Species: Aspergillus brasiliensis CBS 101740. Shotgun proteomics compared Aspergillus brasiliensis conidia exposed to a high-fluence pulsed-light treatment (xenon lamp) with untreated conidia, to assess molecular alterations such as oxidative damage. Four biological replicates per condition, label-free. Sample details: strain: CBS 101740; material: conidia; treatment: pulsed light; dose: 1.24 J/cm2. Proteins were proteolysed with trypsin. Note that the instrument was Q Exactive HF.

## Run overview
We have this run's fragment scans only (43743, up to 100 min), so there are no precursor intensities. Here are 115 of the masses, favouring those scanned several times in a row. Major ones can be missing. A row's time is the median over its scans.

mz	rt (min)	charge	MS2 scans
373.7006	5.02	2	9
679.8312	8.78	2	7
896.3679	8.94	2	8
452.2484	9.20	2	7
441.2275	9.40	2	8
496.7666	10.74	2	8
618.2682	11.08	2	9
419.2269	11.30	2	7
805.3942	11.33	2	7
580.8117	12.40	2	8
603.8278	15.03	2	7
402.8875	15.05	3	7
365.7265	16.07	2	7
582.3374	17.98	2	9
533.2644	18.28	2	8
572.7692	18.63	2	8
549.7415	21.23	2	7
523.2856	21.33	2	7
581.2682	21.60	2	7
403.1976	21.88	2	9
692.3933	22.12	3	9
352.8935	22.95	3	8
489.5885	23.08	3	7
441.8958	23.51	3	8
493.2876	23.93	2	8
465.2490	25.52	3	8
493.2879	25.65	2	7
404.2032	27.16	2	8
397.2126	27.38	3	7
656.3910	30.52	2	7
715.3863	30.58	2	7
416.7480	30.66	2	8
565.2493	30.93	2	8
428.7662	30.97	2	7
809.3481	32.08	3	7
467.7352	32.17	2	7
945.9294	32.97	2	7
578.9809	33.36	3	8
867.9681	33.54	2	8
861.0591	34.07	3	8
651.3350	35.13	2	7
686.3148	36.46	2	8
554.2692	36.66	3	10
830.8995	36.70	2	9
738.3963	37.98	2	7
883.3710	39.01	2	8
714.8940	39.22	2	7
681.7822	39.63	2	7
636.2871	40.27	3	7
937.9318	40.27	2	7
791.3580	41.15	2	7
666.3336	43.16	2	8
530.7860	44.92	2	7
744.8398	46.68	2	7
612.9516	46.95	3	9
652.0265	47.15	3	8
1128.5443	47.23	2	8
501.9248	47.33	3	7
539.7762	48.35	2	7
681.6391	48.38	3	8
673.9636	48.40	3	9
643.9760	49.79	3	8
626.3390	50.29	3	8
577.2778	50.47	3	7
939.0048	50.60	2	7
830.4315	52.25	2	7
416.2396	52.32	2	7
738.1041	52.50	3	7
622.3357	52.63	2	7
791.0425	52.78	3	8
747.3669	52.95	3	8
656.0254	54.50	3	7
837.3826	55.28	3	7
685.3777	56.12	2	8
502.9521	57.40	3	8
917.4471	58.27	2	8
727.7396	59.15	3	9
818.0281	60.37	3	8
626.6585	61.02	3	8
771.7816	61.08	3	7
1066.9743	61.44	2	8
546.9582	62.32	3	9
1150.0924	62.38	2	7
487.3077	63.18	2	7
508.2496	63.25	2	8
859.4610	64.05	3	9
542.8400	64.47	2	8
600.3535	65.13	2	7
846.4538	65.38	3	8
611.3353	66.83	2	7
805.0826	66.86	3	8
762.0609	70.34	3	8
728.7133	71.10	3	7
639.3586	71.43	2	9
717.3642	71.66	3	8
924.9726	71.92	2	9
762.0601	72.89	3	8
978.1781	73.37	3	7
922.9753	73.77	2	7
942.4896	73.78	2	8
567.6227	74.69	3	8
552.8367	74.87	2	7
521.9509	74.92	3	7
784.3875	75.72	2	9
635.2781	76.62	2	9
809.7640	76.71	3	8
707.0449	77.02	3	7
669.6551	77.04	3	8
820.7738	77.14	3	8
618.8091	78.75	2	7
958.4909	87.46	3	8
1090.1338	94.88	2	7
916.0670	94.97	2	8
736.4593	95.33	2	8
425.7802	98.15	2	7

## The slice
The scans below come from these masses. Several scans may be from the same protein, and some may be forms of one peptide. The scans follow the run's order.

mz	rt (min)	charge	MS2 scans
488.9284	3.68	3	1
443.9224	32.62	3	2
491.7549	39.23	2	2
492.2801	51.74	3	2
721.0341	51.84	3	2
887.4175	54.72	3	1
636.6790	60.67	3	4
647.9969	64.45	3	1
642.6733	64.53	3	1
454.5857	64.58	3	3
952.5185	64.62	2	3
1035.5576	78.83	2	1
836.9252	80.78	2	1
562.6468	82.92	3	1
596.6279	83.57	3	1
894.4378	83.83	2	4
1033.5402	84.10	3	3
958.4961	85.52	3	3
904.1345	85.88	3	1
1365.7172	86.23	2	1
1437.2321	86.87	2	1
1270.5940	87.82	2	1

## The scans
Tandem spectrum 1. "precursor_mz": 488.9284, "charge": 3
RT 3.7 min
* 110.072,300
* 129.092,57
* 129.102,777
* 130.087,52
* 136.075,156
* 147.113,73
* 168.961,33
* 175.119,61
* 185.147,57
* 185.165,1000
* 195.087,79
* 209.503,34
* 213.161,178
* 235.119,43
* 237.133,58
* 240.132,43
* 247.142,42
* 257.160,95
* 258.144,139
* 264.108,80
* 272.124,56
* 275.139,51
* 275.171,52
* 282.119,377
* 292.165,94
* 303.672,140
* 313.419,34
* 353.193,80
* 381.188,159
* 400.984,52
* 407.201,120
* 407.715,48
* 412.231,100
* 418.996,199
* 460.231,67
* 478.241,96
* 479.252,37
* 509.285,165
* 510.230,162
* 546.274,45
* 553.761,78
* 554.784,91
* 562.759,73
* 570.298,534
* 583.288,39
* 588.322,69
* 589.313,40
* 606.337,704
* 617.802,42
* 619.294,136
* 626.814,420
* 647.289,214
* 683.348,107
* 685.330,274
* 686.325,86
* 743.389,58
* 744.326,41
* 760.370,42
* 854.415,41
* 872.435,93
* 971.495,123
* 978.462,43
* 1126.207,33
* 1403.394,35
Proposed peptide: VISGHVEHPPHQK
Conf.: 99%
Close rivals: nothing close
Protein: Acetoacetate decarboxylase (ASPBRDRAFT_666359, A0A1L9U340)
Identified fragments: [(110.072, "imm. H"), (129.102, "y1-H2O"), (130.087, "y1-NH3"), (147.113, "y1"), (185.165, "a2"), (195.087, "internal GH"), (213.161, "b2"), (235.119, "internal HP"), (237.133, "internal HV"), (257.160, "y2-H2O"), (258.144, "y2-NH3"), (264.108, "internal SGH-H2O"), (275.171, "y2"), (282.119, "internal SGH"), (303.672, "y5^2+"), (381.188, "internal SGHV"), (412.231, "y3"), (460.231, "internal PPHQ"), (509.285, "y4"), (546.274, "y9-NH3^2+"), (554.784, "y9^2+"), (583.288, "y10^2+"), (589.313, "y5-NH3"), (606.337, "y5"), (617.802, "y11-H2O^2+"), (626.814, "y11^2+"), (683.348, "y12^2+"), (743.389, "y6"), (854.415, "y7-H2O"), (872.435, "y7"), (971.495, "y8")]

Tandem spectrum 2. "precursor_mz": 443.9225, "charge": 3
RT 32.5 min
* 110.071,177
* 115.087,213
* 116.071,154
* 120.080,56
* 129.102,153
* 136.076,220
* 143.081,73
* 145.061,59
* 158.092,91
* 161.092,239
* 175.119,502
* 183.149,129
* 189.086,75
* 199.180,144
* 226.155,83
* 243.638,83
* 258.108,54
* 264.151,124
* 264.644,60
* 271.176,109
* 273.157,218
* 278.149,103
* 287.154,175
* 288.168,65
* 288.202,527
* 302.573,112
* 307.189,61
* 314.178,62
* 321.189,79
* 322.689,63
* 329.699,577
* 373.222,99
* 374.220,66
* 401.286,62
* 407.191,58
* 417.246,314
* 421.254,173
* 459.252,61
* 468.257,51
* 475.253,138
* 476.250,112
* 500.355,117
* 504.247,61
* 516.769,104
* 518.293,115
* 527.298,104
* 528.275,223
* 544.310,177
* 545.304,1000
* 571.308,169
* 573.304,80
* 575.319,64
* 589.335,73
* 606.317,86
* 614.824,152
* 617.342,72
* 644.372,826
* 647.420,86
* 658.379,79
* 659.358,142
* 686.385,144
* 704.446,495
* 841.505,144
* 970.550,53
Proposed peptide: PKYSPIVQELR
Conf.: 99%
Close rivals: nothing close
Protein: Phosphatidylserine decarboxylase (ASPBRDRAFT_49221, A0A1L9U396)
Identified fragments: [(136.076, "imm. Y"), (158.092, "y1-NH3"), (175.119, "y1"), (226.155, "b2"), (258.108, "internal QE"), (264.151, "y4-H2O^2+"), (264.644, "y4-NH3^2+"), (271.176, "y2-NH3"), (273.157, "y4^2+"), (278.149, "b5-H2O^2+"), (287.154, "b5^2+"), (288.202, "y2"), (314.178, "y5-NH3^2+"), (322.689, "y5^2+"), (417.246, "y3"), (476.250, "b4"), (527.298, "y4-H2O"), (528.275, "y4-NH3"), (545.304, "y4"), (573.304, "b5"), (644.372, "y5"), (686.385, "b6")]

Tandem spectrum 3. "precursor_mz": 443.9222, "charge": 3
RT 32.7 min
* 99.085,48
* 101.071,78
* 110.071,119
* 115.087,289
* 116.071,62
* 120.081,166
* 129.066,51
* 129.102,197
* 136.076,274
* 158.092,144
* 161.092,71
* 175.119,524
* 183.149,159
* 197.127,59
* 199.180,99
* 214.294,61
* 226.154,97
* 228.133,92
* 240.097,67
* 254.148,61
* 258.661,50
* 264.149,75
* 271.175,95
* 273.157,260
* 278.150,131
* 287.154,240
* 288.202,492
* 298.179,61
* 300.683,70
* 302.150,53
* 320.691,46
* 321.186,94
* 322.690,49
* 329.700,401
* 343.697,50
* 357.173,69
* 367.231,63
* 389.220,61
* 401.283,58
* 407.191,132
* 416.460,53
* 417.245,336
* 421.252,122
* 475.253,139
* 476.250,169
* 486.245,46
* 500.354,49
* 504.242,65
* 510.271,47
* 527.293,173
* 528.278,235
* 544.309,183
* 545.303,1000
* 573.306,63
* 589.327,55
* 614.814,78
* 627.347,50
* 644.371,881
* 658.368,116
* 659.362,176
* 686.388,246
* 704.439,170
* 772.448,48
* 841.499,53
The same precursor as scan 2 and at about the same time. The peaks in common include scan 2's b6, y1, y2, y3, y4, y4^2+, y5 and y5^2+.
Proposed peptide: PKYSPIVQELR
Conf.: 99%
Close rivals: nothing close
Protein: Phosphatidylserine decarboxylase (ASPBRDRAFT_49221, A0A1L9U396)
Identified fragments: [(101.071, "imm. Q"), (136.076, "imm. Y"), (158.092, "y1-NH3"), (175.119, "y1"), (226.154, "b2"), (228.133, "internal VQ"), (264.149, "y4-H2O^2+"), (271.175, "y2-NH3"), (273.157, "y4^2+"), (278.150, "b5-H2O^2+"), (287.154, "b5^2+"), (288.202, "y2"), (298.179, "internal SPI"), (322.690, "y5^2+"), (343.697, "b6^2+"), (389.220, "b3"), (417.245, "y3"), (476.250, "b4"), (527.293, "y4-H2O"), (528.278, "y4-NH3"), (545.303, "y4"), (573.306, "b5"), (627.347, "y5-NH3"), (644.371, "y5"), (686.388, "b6")]

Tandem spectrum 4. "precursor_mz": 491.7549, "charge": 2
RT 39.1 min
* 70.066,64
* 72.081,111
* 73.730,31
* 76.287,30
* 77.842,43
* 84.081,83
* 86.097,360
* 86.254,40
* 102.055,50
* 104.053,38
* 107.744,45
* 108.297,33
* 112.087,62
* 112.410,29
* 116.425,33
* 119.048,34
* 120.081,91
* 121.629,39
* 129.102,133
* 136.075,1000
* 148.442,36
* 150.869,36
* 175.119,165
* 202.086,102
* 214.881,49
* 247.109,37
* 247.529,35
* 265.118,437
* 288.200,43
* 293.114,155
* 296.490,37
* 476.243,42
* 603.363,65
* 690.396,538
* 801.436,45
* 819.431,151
Proposed peptide: YESAMLLR
Conf.: 99%
Close rivals: nothing close
Protein: Acetoacetate decarboxylase (ASPBRDRAFT_666359, A0A1L9U340)
Identified fragments: [(86.097, "imm. L/I"), (102.055, "imm. E"), (104.053, "imm. M"), (112.087, "imm. R-NH3"), (136.075, "imm. Y"), (175.119, "y1"), (265.118, "a2"), (288.200, "y2"), (293.114, "b2"), (603.363, "y5"), (690.396, "y6"), (801.436, "y7-H2O"), (819.431, "y7")]

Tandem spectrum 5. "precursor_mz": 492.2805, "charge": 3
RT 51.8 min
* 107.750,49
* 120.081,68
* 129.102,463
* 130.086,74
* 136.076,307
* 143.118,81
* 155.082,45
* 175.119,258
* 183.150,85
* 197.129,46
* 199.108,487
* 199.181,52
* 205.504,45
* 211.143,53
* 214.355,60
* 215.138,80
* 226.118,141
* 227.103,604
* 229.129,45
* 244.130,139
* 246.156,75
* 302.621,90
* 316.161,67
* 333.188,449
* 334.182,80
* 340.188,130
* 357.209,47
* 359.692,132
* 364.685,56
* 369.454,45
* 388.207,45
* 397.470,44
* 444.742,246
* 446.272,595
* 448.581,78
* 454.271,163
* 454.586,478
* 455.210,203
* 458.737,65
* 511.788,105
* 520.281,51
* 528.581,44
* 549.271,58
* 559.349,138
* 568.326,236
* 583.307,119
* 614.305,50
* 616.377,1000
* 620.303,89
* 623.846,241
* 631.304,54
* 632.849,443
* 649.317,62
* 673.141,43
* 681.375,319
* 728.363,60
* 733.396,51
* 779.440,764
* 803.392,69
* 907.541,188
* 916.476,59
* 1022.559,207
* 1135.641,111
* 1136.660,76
Proposed peptide: IPELDKYGIISAR
Conf.: 99%
Close rivals: nothing close
Protein: Phosphatidylserine decarboxylase (ASPBRDRAFT_49221, A0A1L9U396)
Identified fragments: [(136.076, "imm. Y"), (175.119, "y1"), (183.150, "a2"), (199.108, "internal PE-CO"), (211.143, "b2"), (227.103, "internal PE"), (229.129, "y2-NH3"), (244.130, "internal DK"), (246.156, "y2"), (316.161, "y3-NH3"), (333.188, "y3"), (340.188, "b3"), (446.272, "y4"), (454.271, "y8^2+"), (454.586, "y12^3+"), (455.210, "internal PELD"), (458.737, "b8^2+"), (511.788, "y9^2+"), (568.326, "y10^2+"), (583.307, "internal PELDK"), (616.377, "y6"), (623.846, "y11-H2O^2+"), (632.849, "y11^2+"), (681.375, "y12^2+"), (779.440, "y7"), (907.541, "y8"), (916.476, "b8"), (1022.559, "y9"), (1135.641, "y10")]

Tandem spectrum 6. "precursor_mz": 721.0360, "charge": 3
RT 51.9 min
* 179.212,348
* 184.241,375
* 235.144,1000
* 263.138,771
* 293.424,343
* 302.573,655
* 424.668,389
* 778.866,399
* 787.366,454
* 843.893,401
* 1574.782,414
Proposed peptide: VYVLISSTGADKNSSFGYPR
Conf.: 60%
Close rivals: nothing close
Protein: NAD(P)-binding domain-containing protein (ASPBRDRAFT_254178, A0A1L9V255), if the peptide is right
Identified fragments: [(235.144, "a2"), (263.138, "b2"), (778.866, "y15-NH3^2+"), (787.366, "y15^2+"), (843.893, "y16^2+")]

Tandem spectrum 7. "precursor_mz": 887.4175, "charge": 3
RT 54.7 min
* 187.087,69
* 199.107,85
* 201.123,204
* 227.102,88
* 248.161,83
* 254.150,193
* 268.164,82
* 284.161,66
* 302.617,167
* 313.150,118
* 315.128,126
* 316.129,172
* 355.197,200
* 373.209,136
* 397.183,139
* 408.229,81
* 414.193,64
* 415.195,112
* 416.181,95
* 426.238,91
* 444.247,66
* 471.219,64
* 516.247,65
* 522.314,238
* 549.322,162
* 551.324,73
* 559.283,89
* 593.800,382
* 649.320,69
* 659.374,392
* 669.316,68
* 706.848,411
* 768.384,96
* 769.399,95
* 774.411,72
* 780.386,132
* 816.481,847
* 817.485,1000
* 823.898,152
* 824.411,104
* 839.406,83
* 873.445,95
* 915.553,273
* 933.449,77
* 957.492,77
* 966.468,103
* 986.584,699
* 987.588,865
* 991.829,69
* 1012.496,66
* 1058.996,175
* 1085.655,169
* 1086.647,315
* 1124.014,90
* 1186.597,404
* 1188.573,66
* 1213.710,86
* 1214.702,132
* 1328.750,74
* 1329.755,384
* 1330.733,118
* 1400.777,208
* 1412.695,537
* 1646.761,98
Proposed peptide: EVWEGQGEVSFPEPSEVDHPLHR
Conf.: 99%
Close rivals: nothing close
Protein: Acetoacetate decarboxylase (ASPBRDRAFT_666359, A0A1L9U340)
Identified fragments: [(201.123, "a2"), (315.128, "internal EGQ"), (397.183, "b3-H2O"), (408.229, "y3-NH3"), (415.195, "b3"), (522.314, "y4"), (593.800, "y10^2+"), (649.320, "y11-H2O^2+"), (659.374, "y5"), (706.848, "y12^2+"), (774.411, "y6"), (780.386, "y13^2+"), (823.898, "y14^2+"), (873.445, "y15^2+"), (966.468, "y17^2+"), (1058.996, "y19^2+"), (1186.597, "y10"), (1412.695, "y12"), (1646.761, "y14")]
Apparently also in the isolation window: ASITADQVAVPAVTTVTK, 2+, precursor 886.49. Ions: y2 248.161, b4 373.209, b5 444.247, y5 549.322, y8 816.481, y9 915.553, y10 986.584, y11 1085.655, y12 1213.710

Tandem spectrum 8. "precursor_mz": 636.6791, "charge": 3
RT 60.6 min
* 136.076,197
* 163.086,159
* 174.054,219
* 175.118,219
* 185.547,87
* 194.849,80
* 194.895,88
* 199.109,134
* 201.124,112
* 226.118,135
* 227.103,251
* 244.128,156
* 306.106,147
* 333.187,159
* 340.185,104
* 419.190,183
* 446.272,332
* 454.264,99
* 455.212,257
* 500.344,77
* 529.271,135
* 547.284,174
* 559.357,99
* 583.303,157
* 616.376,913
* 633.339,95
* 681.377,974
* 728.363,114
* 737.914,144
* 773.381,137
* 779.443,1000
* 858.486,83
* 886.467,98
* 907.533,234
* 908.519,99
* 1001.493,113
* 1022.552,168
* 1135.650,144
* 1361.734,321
Against scan 5, the neutral mass is about 433.20 Da heavier. The peaks in common include scan 5's y4, y6, y7, y8, y8^2+, y9, y10 and y12^2+. Moved by the same mass: that scan's b3 to 773.381 (b6 here).
Proposed peptide: KW(kyn)DIPELDKYGIISAR
Conf.: 85%
Close rivals: nothing close
Protein: Phosphatidylserine decarboxylase (ASPBRDRAFT_49221, A0A1L9U396)
Identified fragments: [(136.076, "imm. Y"), (175.118, "y1"), (201.124, "internal IS"), (227.103, "internal PE"), (244.128, "internal DK"), (306.106, "internal W(kyn)D"), (333.187, "y3"), (340.185, "internal IPE"), (419.190, "internal W(kyn)DI"), (446.272, "y4"), (454.264, "y8^2+"), (455.212, "internal DIPE"), (529.271, "b4-H2O"), (547.284, "b4"), (559.357, "y5"), (583.303, "internal PELDK"), (616.376, "y6"), (681.377, "y12^2+"), (737.914, "y13^2+"), (773.381, "b6"), (779.443, "y7"), (886.467, "b7"), (907.533, "y8"), (1001.493, "b8"), (1022.552, "y9"), (1135.650, "y10"), (1361.734, "y12")]

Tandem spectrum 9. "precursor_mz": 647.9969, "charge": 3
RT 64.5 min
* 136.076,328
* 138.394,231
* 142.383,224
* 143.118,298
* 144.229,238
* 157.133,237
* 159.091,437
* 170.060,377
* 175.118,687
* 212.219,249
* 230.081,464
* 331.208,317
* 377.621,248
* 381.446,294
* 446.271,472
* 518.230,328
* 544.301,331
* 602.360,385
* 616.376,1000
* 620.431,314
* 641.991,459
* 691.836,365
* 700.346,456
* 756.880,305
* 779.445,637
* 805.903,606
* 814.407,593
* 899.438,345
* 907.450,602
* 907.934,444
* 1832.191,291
Relative to scan 8, this peptide measures about 33.95 Da heavier. The peaks in common include that scan's y1, y4, y6 and y7.
Proposed peptide: KWDIPELDKYGIISAR with a calcium ion in place of two protons (+37.947 Da); the site is not settled
Conf.: 90%
Close rivals: nothing close
Protein: Phosphatidylserine decarboxylase (ASPBRDRAFT_49221, A0A1L9U396)
Identified fragments: [(136.076, "imm. Y"), (159.091, "imm. W"), (175.118, "y1"), (446.271, "y4"), (518.230, "b8^2+"), (616.376, "y6"), (641.991, "p-H2O^3+"), (691.836, "y12-NH3^2+"), (700.346, "y12^2+"), (756.880, "y13^2+"), (779.445, "y7"), (805.903, "y14-NH3^2+"), (814.407, "y14^2+"), (907.450, "y15^2+")]

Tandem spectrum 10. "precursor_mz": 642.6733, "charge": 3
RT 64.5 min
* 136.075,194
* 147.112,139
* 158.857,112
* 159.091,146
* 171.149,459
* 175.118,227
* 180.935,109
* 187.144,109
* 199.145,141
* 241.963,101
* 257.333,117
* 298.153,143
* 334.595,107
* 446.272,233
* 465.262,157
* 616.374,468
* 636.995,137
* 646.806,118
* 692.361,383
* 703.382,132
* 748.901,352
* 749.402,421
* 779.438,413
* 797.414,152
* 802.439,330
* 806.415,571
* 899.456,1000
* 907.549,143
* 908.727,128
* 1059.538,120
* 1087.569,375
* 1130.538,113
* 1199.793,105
Compared with scan 9, the neutral mass is about 15.97 Da lighter. Shared peaks include that scan's y1, y4, y6 and y7. Moved by the same mass, divided by the ion's charge: scan 9's y12^2+ to 692.361, y13^2+ to 748.901, y14^2+ to 806.415, y15^2+ to 899.456.
Proposed peptide: KWDIPELDKYGIISAR with a sodium ion in place of a proton (+21.982 Da); the site is not settled
Conf.: 90%
Close rivals: nothing close
Protein: Phosphatidylserine decarboxylase (ASPBRDRAFT_49221, A0A1L9U396)
Identified fragments: [(136.075, "imm. Y"), (159.091, "imm. W"), (175.118, "y1"), (298.153, "b2-NH3"), (446.272, "y4"), (616.374, "y6"), (636.995, "p-NH3^3+"), (646.806, "b10-H2O^2+"), (692.361, "y12^2+"), (748.901, "y13^2+"), (749.402, "y13^2+ iso1"), (779.438, "y7"), (797.414, "b13^2+"), (806.415, "y14^2+"), (899.456, "y15^2+"), (1130.538, "b9-NH3")]

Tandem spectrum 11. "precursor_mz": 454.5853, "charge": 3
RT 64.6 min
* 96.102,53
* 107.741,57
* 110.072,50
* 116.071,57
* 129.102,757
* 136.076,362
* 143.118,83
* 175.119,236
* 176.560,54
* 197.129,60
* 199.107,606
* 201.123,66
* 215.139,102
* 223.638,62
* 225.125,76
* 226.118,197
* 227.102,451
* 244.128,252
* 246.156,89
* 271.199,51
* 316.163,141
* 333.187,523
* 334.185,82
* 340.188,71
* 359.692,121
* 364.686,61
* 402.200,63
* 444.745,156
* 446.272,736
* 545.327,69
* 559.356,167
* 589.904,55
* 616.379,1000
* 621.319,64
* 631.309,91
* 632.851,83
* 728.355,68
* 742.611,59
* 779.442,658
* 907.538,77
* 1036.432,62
Compared with scan 5, the neutral mass is about 113.09 Da lighter. Recurring here: that scan's y1, y2, y3, y4, y6, y7, y8 and y11^2+. Moved by the same mass, divided by the ion's charge: scan 5's b3 to 227.102 (b2 here), b8^2+ to 402.200 (b7^2+ here).
Proposed peptide: PELDKYGIISAR
Conf.: 99%
Close rivals: nothing close
Protein: Phosphatidylserine decarboxylase (ASPBRDRAFT_49221, A0A1L9U396)
Identified fragments: [(136.076, "imm. Y"), (175.119, "y1"), (199.107, "a2"), (201.123, "internal IS"), (223.638, "y4^2+"), (227.102, "b2"), (244.128, "internal DK"), (246.156, "y2"), (316.163, "y3-NH3"), (333.187, "y3"), (340.188, "b3"), (364.686, "b6-H2O^2+"), (402.200, "b7^2+"), (446.272, "y4"), (559.356, "y5"), (616.379, "y6"), (632.851, "y11^2+"), (728.355, "b6-H2O"), (779.442, "y7"), (907.538, "y8")]

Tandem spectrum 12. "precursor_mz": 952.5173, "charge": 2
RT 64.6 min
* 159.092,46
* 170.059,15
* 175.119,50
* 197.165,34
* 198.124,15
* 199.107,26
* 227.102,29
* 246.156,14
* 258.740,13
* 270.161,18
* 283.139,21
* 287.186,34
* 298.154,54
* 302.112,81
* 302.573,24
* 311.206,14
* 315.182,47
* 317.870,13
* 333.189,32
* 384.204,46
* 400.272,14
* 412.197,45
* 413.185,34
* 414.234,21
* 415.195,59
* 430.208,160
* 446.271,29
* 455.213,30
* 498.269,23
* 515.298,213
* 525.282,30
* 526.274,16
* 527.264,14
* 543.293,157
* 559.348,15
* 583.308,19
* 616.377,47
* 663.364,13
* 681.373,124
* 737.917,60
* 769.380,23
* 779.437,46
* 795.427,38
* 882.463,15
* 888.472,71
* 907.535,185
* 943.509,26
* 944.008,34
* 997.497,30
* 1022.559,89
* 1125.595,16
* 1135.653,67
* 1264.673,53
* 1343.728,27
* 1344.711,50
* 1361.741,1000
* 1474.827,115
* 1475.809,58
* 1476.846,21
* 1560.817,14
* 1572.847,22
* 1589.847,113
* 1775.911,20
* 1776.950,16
Against scan 8, the neutral mass is about 4.00 Da lighter. Shared peaks include that scan's y6, y7, y8, y9, y10, y12, y12^2+ and y13^2+. Shifted by that mass: scan 8's b4 to 543.293, b6 to 769.380, b7 to 882.463, b8 to 997.497.
Proposed peptide: KWDIPELDKYGIISAR
Conf.: 99%
Close rivals: nothing close
Protein: Phosphatidylserine decarboxylase (ASPBRDRAFT_49221, A0A1L9U396)
Identified fragments: [(159.092, "imm. W"), (175.119, "y1"), (199.107, "internal PE-CO"), (227.102, "internal PE"), (246.156, "y2"), (287.186, "a2"), (298.154, "b2-NH3"), (302.112, "internal WD"), (315.182, "b2"), (333.189, "y3"), (412.197, "b3-H2O"), (413.185, "b3-NH3"), (415.195, "internal WDI"), (430.208, "b3"), (446.271, "y4"), (455.213, "internal DIPE"), (515.298, "a4"), (525.282, "b4-H2O"), (526.274, "b4-NH3"), (543.293, "b4"), (559.348, "y5"), (583.308, "internal PELDK"), (616.377, "y6"), (681.373, "y12^2+"), (737.917, "y13^2+"), (769.380, "b6"), (779.437, "y7"), (795.427, "y14^2+"), (882.463, "b7"), (888.472, "y15^2+"), (907.535, "y8"), (943.509, "p-H2O^2+"), (944.008, "p-NH3^2+"), (997.497, "b8"), (1022.559, "y9"), (1125.595, "b9"), (1135.653, "y10"), (1264.673, "y11"), (1343.728, "y12-H2O"), (1344.711, "y12-NH3"), (1361.741, "y12"), (1474.827, "y13"), (1572.847, "y14-NH3"), (1589.847, "y14"), (1775.911, "y15")]

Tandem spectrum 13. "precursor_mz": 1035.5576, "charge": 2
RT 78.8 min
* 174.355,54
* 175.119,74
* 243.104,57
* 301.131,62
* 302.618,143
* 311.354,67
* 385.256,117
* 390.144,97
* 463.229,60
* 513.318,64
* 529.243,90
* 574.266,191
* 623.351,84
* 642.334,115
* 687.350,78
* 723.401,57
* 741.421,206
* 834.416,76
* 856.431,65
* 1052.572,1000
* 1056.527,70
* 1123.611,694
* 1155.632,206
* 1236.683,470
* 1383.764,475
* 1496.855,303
Proposed peptide: IAM(ox)GGQLFLAPVDVEQPLR
Conf.: 99%
Close rivals: nothing close
Protein: S-adenosyl-L-methionine-dependent methyltransferase (ASPBRDRAFT_37182, A0A1L9V227)
Identified fragments: [(175.119, "y1"), (385.256, "y3"), (390.144, "internal M(ox)GGQ"), (513.318, "y4"), (574.266, "b6"), (623.351, "b7-CH4SO"), (687.350, "b7"), (741.421, "y6"), (834.416, "b8"), (1052.572, "y9"), (1123.611, "y10"), (1236.683, "y11"), (1383.764, "y12"), (1496.855, "y13")]

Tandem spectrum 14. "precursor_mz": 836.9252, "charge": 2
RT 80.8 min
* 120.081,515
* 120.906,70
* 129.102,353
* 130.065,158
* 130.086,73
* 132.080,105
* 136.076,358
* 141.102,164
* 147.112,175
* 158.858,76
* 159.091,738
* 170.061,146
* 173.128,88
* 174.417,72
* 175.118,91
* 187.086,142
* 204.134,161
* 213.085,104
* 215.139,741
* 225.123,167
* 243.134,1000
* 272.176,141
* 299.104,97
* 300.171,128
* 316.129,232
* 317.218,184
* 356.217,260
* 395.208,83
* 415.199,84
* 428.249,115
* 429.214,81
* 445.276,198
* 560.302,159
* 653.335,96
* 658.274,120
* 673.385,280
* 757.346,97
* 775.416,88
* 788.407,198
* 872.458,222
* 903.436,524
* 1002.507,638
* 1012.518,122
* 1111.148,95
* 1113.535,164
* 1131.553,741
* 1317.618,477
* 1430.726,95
Proposed peptide: ELLWEVDDLDQAVK
Conf.: 99%
Close rivals: nothing close
Protein: Phosphatidylserine decarboxylase (ASPBRDRAFT_49221, A0A1L9U396)
Identified fragments: [(129.102, "y1-H2O"), (130.086, "y1-NH3"), (147.112, "y1"), (159.091, "imm. W"), (215.139, "a2"), (225.123, "b2-H2O"), (243.134, "b2"), (272.176, "internal LW-CO"), (300.171, "internal LW"), (316.129, "internal WE"), (317.218, "y3"), (356.217, "b3"), (415.199, "internal WEV"), (428.249, "y4-NH3"), (429.214, "internal LWE"), (445.276, "y4"), (560.302, "y5"), (653.335, "b5-H2O"), (673.385, "y6"), (788.407, "y7"), (903.436, "y8"), (1002.507, "y9"), (1113.535, "b9"), (1131.553, "y10"), (1317.618, "y11"), (1430.726, "y12")]

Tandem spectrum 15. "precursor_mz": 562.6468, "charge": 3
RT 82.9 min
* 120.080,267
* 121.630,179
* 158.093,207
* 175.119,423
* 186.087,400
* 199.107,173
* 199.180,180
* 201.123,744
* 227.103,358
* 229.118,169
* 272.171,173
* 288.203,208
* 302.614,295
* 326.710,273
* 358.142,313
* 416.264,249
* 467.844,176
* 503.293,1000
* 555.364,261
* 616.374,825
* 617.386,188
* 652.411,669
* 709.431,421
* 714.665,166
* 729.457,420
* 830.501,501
Proposed peptide: ANVTPEMLTLLSQLR
Conf.: 99%
Close rivals: nothing close
Protein: Phosphomannomutase (ASPBRDRAFT_56532, A0A1L9UGP3)
Identified fragments: [(158.093, "a2"), (175.119, "y1"), (186.087, "b2"), (199.107, "internal TP"), (201.123, "internal VT"), (227.103, "internal PE"), (288.203, "y2"), (358.142, "internal PEM"), (416.264, "y3"), (503.293, "y4"), (616.374, "y5"), (729.457, "y6"), (830.501, "y7")]

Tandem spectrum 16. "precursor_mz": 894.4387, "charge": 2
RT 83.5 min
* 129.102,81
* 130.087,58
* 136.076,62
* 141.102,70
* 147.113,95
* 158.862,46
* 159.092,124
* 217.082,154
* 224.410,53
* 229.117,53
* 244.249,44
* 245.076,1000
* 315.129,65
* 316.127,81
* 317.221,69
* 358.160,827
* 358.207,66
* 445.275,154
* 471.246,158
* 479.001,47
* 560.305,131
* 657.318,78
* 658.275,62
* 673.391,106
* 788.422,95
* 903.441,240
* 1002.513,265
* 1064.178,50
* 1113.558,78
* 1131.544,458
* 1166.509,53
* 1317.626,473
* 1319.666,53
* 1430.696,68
Relative to scan 14, the neutral mass is about 115.03 Da heavier. Shared peaks include that scan's y5, y6, y7, y8, y9, y10, y11 and y12. Shifted by that mass: scan 14's b2 to 358.160 (b3 here), b3 to 471.246 (b4 here).
Proposed peptide: DELLWEVDDLDQAVK
Conf.: 99%
Close rivals: nothing close
Protein: Phosphatidylserine decarboxylase (ASPBRDRAFT_49221, A0A1L9U396)
Identified fragments: [(129.102, "y1-H2O"), (130.087, "y1-NH3"), (147.113, "y1"), (159.092, "imm. W"), (217.082, "a2"), (229.117, "internal EV"), (245.076, "b2"), (315.129, "internal DQA"), (316.127, "internal WE"), (317.221, "y3"), (358.160, "b3"), (445.275, "y4"), (471.246, "b4"), (560.305, "y5"), (657.318, "b5"), (673.391, "y6"), (788.422, "y7"), (903.441, "y8"), (1002.513, "y9"), (1113.558, "y10-H2O"), (1131.544, "y10"), (1317.626, "y11"), (1430.696, "y12")]

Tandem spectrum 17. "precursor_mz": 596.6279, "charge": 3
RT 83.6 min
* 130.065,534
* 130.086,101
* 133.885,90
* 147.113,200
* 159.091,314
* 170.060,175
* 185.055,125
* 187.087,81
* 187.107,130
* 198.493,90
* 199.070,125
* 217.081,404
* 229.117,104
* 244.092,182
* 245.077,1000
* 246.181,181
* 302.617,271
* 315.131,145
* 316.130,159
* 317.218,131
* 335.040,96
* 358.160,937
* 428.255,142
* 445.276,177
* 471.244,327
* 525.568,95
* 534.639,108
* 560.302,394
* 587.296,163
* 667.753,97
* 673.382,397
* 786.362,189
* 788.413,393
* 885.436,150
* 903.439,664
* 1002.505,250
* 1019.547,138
The same neutral mass as scan 16, in a different charge state and at about the same time. Shared peaks include scan 16's y1, y3, y4, y5, y6, y7, y8 and y9.
Proposed peptide: DELLWEVDDLDQAVK
Conf.: 99%
Close rivals: nothing close
Protein: Phosphatidylserine decarboxylase (ASPBRDRAFT_49221, A0A1L9U396)
Identified fragments: [(130.086, "y1-NH3"), (147.113, "y1"), (159.091, "imm. W"), (217.081, "a2"), (229.117, "internal EV"), (244.092, "internal DQ"), (245.077, "b2"), (246.181, "y2"), (315.131, "internal DQA"), (316.130, "internal WE"), (317.218, "y3"), (358.160, "b3"), (428.255, "y4-NH3"), (445.276, "y4"), (471.244, "b4"), (560.302, "y5"), (673.382, "y6"), (786.362, "b6"), (788.413, "y7"), (885.436, "b7"), (903.439, "y8"), (1002.505, "y9")]

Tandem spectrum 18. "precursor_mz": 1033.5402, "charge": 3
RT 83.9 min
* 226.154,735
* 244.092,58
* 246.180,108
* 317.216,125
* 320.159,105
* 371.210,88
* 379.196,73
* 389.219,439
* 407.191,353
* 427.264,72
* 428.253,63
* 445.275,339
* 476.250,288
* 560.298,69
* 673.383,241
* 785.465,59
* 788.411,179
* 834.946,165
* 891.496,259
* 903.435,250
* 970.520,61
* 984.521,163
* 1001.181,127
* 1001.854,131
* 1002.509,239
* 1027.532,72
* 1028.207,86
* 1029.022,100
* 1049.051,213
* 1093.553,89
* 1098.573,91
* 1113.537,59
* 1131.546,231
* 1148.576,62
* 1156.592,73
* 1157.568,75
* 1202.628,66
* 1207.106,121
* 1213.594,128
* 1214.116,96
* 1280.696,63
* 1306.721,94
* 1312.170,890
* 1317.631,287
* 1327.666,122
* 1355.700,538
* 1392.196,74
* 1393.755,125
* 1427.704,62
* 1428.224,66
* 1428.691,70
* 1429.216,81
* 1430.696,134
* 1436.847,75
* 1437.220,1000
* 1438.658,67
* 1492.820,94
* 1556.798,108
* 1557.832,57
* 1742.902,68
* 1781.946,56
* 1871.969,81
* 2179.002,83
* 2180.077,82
Compared with scan 16, this peptide measures about 1310.74 Da heavier. Shared peaks include that scan's y5, y6, y7, y8, y9, y10, y11 and y12. Shifted by that mass: that scan's b4 to 1781.946 (b15 here).
Proposed peptide: PKYSPIVQELRDELLWEVDDLDQAVK
Conf.: 99%
Close rivals: nothing close
Protein: Phosphatidylserine decarboxylase (ASPBRDRAFT_49221, A0A1L9U396)
Identified fragments: [(226.154, "b2"), (244.092, "internal DQ"), (246.180, "y2"), (317.216, "y3"), (371.210, "b3-H2O"), (379.196, "internal KYS"), (389.219, "b3"), (427.264, "y4-H2O"), (428.253, "y4-NH3"), (445.275, "y4"), (476.250, "b4"), (560.298, "y5"), (673.383, "y6"), (785.465, "b7"), (788.411, "y7"), (834.946, "b14^2+"), (891.496, "b15^2+"), (903.435, "y8"), (984.521, "b16^2+"), (1001.181, "y25^3+"), (1002.509, "y9"), (1027.532, "p-H2O^3+"), (1029.022, "y17^2+"), (1049.051, "b17^2+"), (1093.553, "y18^2+"), (1098.573, "b18^2+"), (1113.537, "y10-H2O"), (1131.546, "y10"), (1148.576, "y19-H2O^2+"), (1157.568, "y19^2+"), (1207.106, "y20^2+"), (1213.594, "b20^2+"), (1312.170, "y22^2+"), (1317.631, "y11"), (1327.666, "b22^2+"), (1355.700, "y23^2+"), (1428.224, "y24-H2O^2+"), (1428.691, "y24-NH3^2+"), (1430.696, "y12"), (1437.220, "y24^2+"), (1781.946, "b15")]

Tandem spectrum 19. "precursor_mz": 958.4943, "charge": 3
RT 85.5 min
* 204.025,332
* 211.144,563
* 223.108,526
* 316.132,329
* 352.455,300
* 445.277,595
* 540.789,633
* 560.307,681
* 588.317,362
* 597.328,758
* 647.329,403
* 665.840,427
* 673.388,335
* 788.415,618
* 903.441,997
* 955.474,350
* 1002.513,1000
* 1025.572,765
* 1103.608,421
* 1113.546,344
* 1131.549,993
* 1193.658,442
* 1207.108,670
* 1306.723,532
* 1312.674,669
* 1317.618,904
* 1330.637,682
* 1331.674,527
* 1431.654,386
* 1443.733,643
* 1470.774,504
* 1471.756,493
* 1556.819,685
Against scan 18, the neutral mass is about 225.14 Da lighter. Recurring here: scan 18's y4, y6, y7, y8, y9, y10, y11 and y20^2+. Shifted by that mass: scan 18's b15 to 1556.819 (b13 here).
Proposed peptide: YSPIVQELRDELLWEVDDLDQAVK
Conf.: 90%
Close rivals: nothing close
Protein: Phosphatidylserine decarboxylase (ASPBRDRAFT_49221, A0A1L9U396)
Identified fragments: [(211.144, "internal PI"), (223.108, "a2"), (445.277, "y4"), (560.307, "b5"), (665.840, "b11^2+"), (673.388, "y6"), (788.415, "y7"), (903.441, "y8"), (1002.513, "y9"), (1113.546, "y10-H2O"), (1131.549, "y10"), (1207.108, "y20^2+"), (1312.674, "b11-H2O"), (1317.618, "y11"), (1330.637, "b11"), (1443.733, "b12"), (1556.819, "b13")]

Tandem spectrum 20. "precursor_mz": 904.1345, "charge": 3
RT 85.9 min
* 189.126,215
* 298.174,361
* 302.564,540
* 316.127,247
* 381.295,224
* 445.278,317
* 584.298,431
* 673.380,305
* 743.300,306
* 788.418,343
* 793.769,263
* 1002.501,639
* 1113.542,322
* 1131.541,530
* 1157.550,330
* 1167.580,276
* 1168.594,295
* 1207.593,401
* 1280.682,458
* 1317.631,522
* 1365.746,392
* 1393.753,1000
Compared with scan 19, the neutral mass is about 163.08 Da lighter. Recurring here: scan 19's y4, y6, y7, y9, y10 and y11. Shifted by that mass, divided by the ion's charge: that scan's b11 to 1167.580 (b10 here), b11^2+ to 584.298 (b10^2+ here), b12 to 1280.682 (b11 here), b13 to 1393.753 (b12 here).
Proposed peptide: SPIVQELRDELLWEVDDLDQAVK
Conf.: 90%
Close rivals: nothing close
Protein: Phosphatidylserine decarboxylase (ASPBRDRAFT_49221, A0A1L9U396)
Identified fragments: [(298.174, "b3"), (316.127, "internal WE"), (445.278, "y4"), (584.298, "b10^2+"), (673.380, "y6"), (788.418, "y7"), (1002.501, "y9"), (1113.542, "y10-H2O"), (1131.541, "y10"), (1157.550, "y19^2+"), (1167.580, "b10"), (1280.682, "b11"), (1317.631, "y11"), (1393.753, "b12")]

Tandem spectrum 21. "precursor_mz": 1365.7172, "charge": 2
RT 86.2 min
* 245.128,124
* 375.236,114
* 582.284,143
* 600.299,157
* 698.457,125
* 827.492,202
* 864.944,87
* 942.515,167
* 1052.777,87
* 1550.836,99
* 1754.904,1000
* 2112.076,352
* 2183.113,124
Proposed peptide: TTASSVAPFIPNMLEIDDEPLITVR picked at isotope +1
Conf.: 90%
Close rivals: nothing close
Protein: Acetoacetate decarboxylase (ASPBRDRAFT_666359, A0A1L9U340)
Identified fragments: [(245.128, "internal PF"), (375.236, "y3"), (600.299, "b7-H2O"), (698.457, "y6"), (827.492, "y7"), (942.515, "y8"), (1754.904, "y15"), (2112.076, "y18"), (2183.113, "y19")]

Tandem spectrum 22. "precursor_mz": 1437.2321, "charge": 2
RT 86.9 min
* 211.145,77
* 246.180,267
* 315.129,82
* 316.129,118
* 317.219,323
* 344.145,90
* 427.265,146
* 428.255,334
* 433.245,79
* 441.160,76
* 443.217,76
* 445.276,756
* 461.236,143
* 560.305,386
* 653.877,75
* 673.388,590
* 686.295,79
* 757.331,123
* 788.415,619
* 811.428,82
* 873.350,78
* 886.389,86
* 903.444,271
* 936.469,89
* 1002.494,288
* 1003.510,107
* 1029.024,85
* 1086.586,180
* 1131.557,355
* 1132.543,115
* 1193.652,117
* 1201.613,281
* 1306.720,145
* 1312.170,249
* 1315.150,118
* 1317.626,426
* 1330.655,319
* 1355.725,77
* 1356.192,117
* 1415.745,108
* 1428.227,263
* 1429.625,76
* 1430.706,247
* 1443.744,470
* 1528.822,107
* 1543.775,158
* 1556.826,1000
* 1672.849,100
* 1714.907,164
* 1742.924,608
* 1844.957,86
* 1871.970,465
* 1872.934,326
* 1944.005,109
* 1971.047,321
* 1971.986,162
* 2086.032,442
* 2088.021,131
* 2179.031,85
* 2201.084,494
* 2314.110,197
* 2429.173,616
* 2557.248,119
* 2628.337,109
The same neutral mass as scan 19, in a different charge state. Recurring here: that scan's b13, y4, y6, y7, y8, y9, y10 and y11.
Proposed peptide: YSPIVQELRDELLWEVDDLDQAVK
Conf.: 99%
Close rivals: nothing close
Protein: Phosphatidylserine decarboxylase (ASPBRDRAFT_49221, A0A1L9U396)
Identified fragments: [(211.145, "internal PI"), (246.180, "y2"), (315.129, "internal DQA"), (316.129, "internal WE"), (317.219, "y3"), (344.145, "internal EVD"), (427.265, "y4-H2O"), (428.255, "y4-NH3"), (433.245, "a4"), (445.276, "y4"), (461.236, "b4"), (560.305, "b5"), (673.388, "y6"), (788.415, "y7"), (903.444, "y8"), (936.469, "b15^2+"), (1002.494, "y9"), (1029.024, "y17^2+"), (1086.586, "b9"), (1131.557, "y10"), (1201.613, "b10"), (1312.170, "y22^2+"), (1317.626, "y11"), (1330.655, "b11"), (1355.725, "y23^2+"), (1415.745, "a12"), (1428.227, "p-H2O^2+"), (1430.706, "y12"), (1443.744, "b12"), (1528.822, "a13"), (1543.775, "y13"), (1556.826, "b13"), (1672.849, "y14"), (1714.907, "a14"), (1742.924, "b14"), (1871.970, "b15"), (1944.005, "y16"), (1971.047, "b16"), (2086.032, "b17"), (2201.084, "b18"), (2314.110, "y19"), (2429.173, "b20"), (2557.248, "b21")]

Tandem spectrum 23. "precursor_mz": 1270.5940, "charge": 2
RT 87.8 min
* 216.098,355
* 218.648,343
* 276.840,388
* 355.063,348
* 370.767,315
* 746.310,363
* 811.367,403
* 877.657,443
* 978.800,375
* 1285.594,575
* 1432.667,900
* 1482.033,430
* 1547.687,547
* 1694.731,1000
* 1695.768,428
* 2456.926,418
Proposed peptide: NTTDVTTLFDFC(cam)FAENGLTAFR
Conf.: 60%
Close rivals: nothing close
Protein: Phosphomannomutase (ASPBRDRAFT_56532, A0A1L9UGP3), if the peptide is right
Identified fragments: [(216.098, "b2"), (1285.594, "y11"), (1432.667, "y12"), (1547.687, "y13"), (1694.731, "y14")]

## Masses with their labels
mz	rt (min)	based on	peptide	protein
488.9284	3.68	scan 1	VISGHVEHPPHQK	Acetoacetate decarboxylase (A0A1L9U340)
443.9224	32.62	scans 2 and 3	PKYSPIVQELR	Phosphatidylserine decarboxylase (A0A1L9U396)
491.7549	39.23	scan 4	YESAMLLR	Acetoacetate decarboxylase (A0A1L9U340)
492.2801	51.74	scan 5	IPELDKYGIISAR	Phosphatidylserine decarboxylase (A0A1L9U396)
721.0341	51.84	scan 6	VYVLISSTGADKNSSFGYPR (uncertain)	NAD(P)-binding domain-containing protein (A0A1L9V255), if the peptide is right
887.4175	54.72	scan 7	EVWEGQGEVSFPEPSEVDHPLHR	Acetoacetate decarboxylase (A0A1L9U340)
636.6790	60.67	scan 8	KW(kyn)DIPELDKYGIISAR	Phosphatidylserine decarboxylase (A0A1L9U396)
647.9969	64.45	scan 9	KWDIPELDKYGIISAR + a calcium ion in place of two protons (+37.947 Da) (site open)	Phosphatidylserine decarboxylase (A0A1L9U396)
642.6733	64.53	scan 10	KWDIPELDKYGIISAR with a sodium ion in place of a proton (+21.982 Da); the site is not settled	Phosphatidylserine decarboxylase (A0A1L9U396)
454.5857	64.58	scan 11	PELDKYGIISAR	Phosphatidylserine decarboxylase (A0A1L9U396)
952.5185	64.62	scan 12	KWDIPELDKYGIISAR	Phosphatidylserine decarboxylase (A0A1L9U396)
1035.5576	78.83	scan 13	IAM(ox)GGQLFLAPVDVEQPLR	S-adenosyl-L-methionine-dependent methyltransferase (A0A1L9V227)
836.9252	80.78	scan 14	ELLWEVDDLDQAVK	Phosphatidylserine decarboxylase (A0A1L9U396)
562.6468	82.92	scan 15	ANVTPEMLTLLSQLR	Phosphomannomutase (A0A1L9UGP3)
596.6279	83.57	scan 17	DELLWEVDDLDQAVK	Phosphatidylserine decarboxylase (A0A1L9U396)
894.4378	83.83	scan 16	DELLWEVDDLDQAVK	Phosphatidylserine decarboxylase (A0A1L9U396)
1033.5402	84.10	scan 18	PKYSPIVQELRDELLWEVDDLDQAVK	Phosphatidylserine decarboxylase (A0A1L9U396)
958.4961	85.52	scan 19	YSPIVQELRDELLWEVDDLDQAVK	Phosphatidylserine decarboxylase (A0A1L9U396)
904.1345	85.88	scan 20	SPIVQELRDELLWEVDDLDQAVK	Phosphatidylserine decarboxylase (A0A1L9U396)
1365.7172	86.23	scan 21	TTASSVAPFIPNMLEIDDEPLITVR picked at isotope +1	Acetoacetate decarboxylase (A0A1L9U340)
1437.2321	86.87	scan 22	YSPIVQELRDELLWEVDDLDQAVK	Phosphatidylserine decarboxylase (A0A1L9U396)
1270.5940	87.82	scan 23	NTTDVTTLFDFC(cam)FAENGLTAFR (uncertain)	Phosphomannomutase (A0A1L9UGP3), if the peptide is right

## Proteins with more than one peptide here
- Scans 1, 4, 7 and 21: 4 peptides of Acetoacetate decarboxylase (ASPBRDRAFT_666359, A0A1L9U340). These scans cover residues 39-63, 135-147, 203-225 and 231-238 of its 253 residues.
- Scans 2, 3, 5, 8, 9, 10, 11, 12, 14, 16, 17, 18, 19, 20 and 22: 9 peptides of Phosphatidylserine decarboxylase (ASPBRDRAFT_49221, A0A1L9U396). These scans cover residues 2-27 and 31-46 of its 437 residues.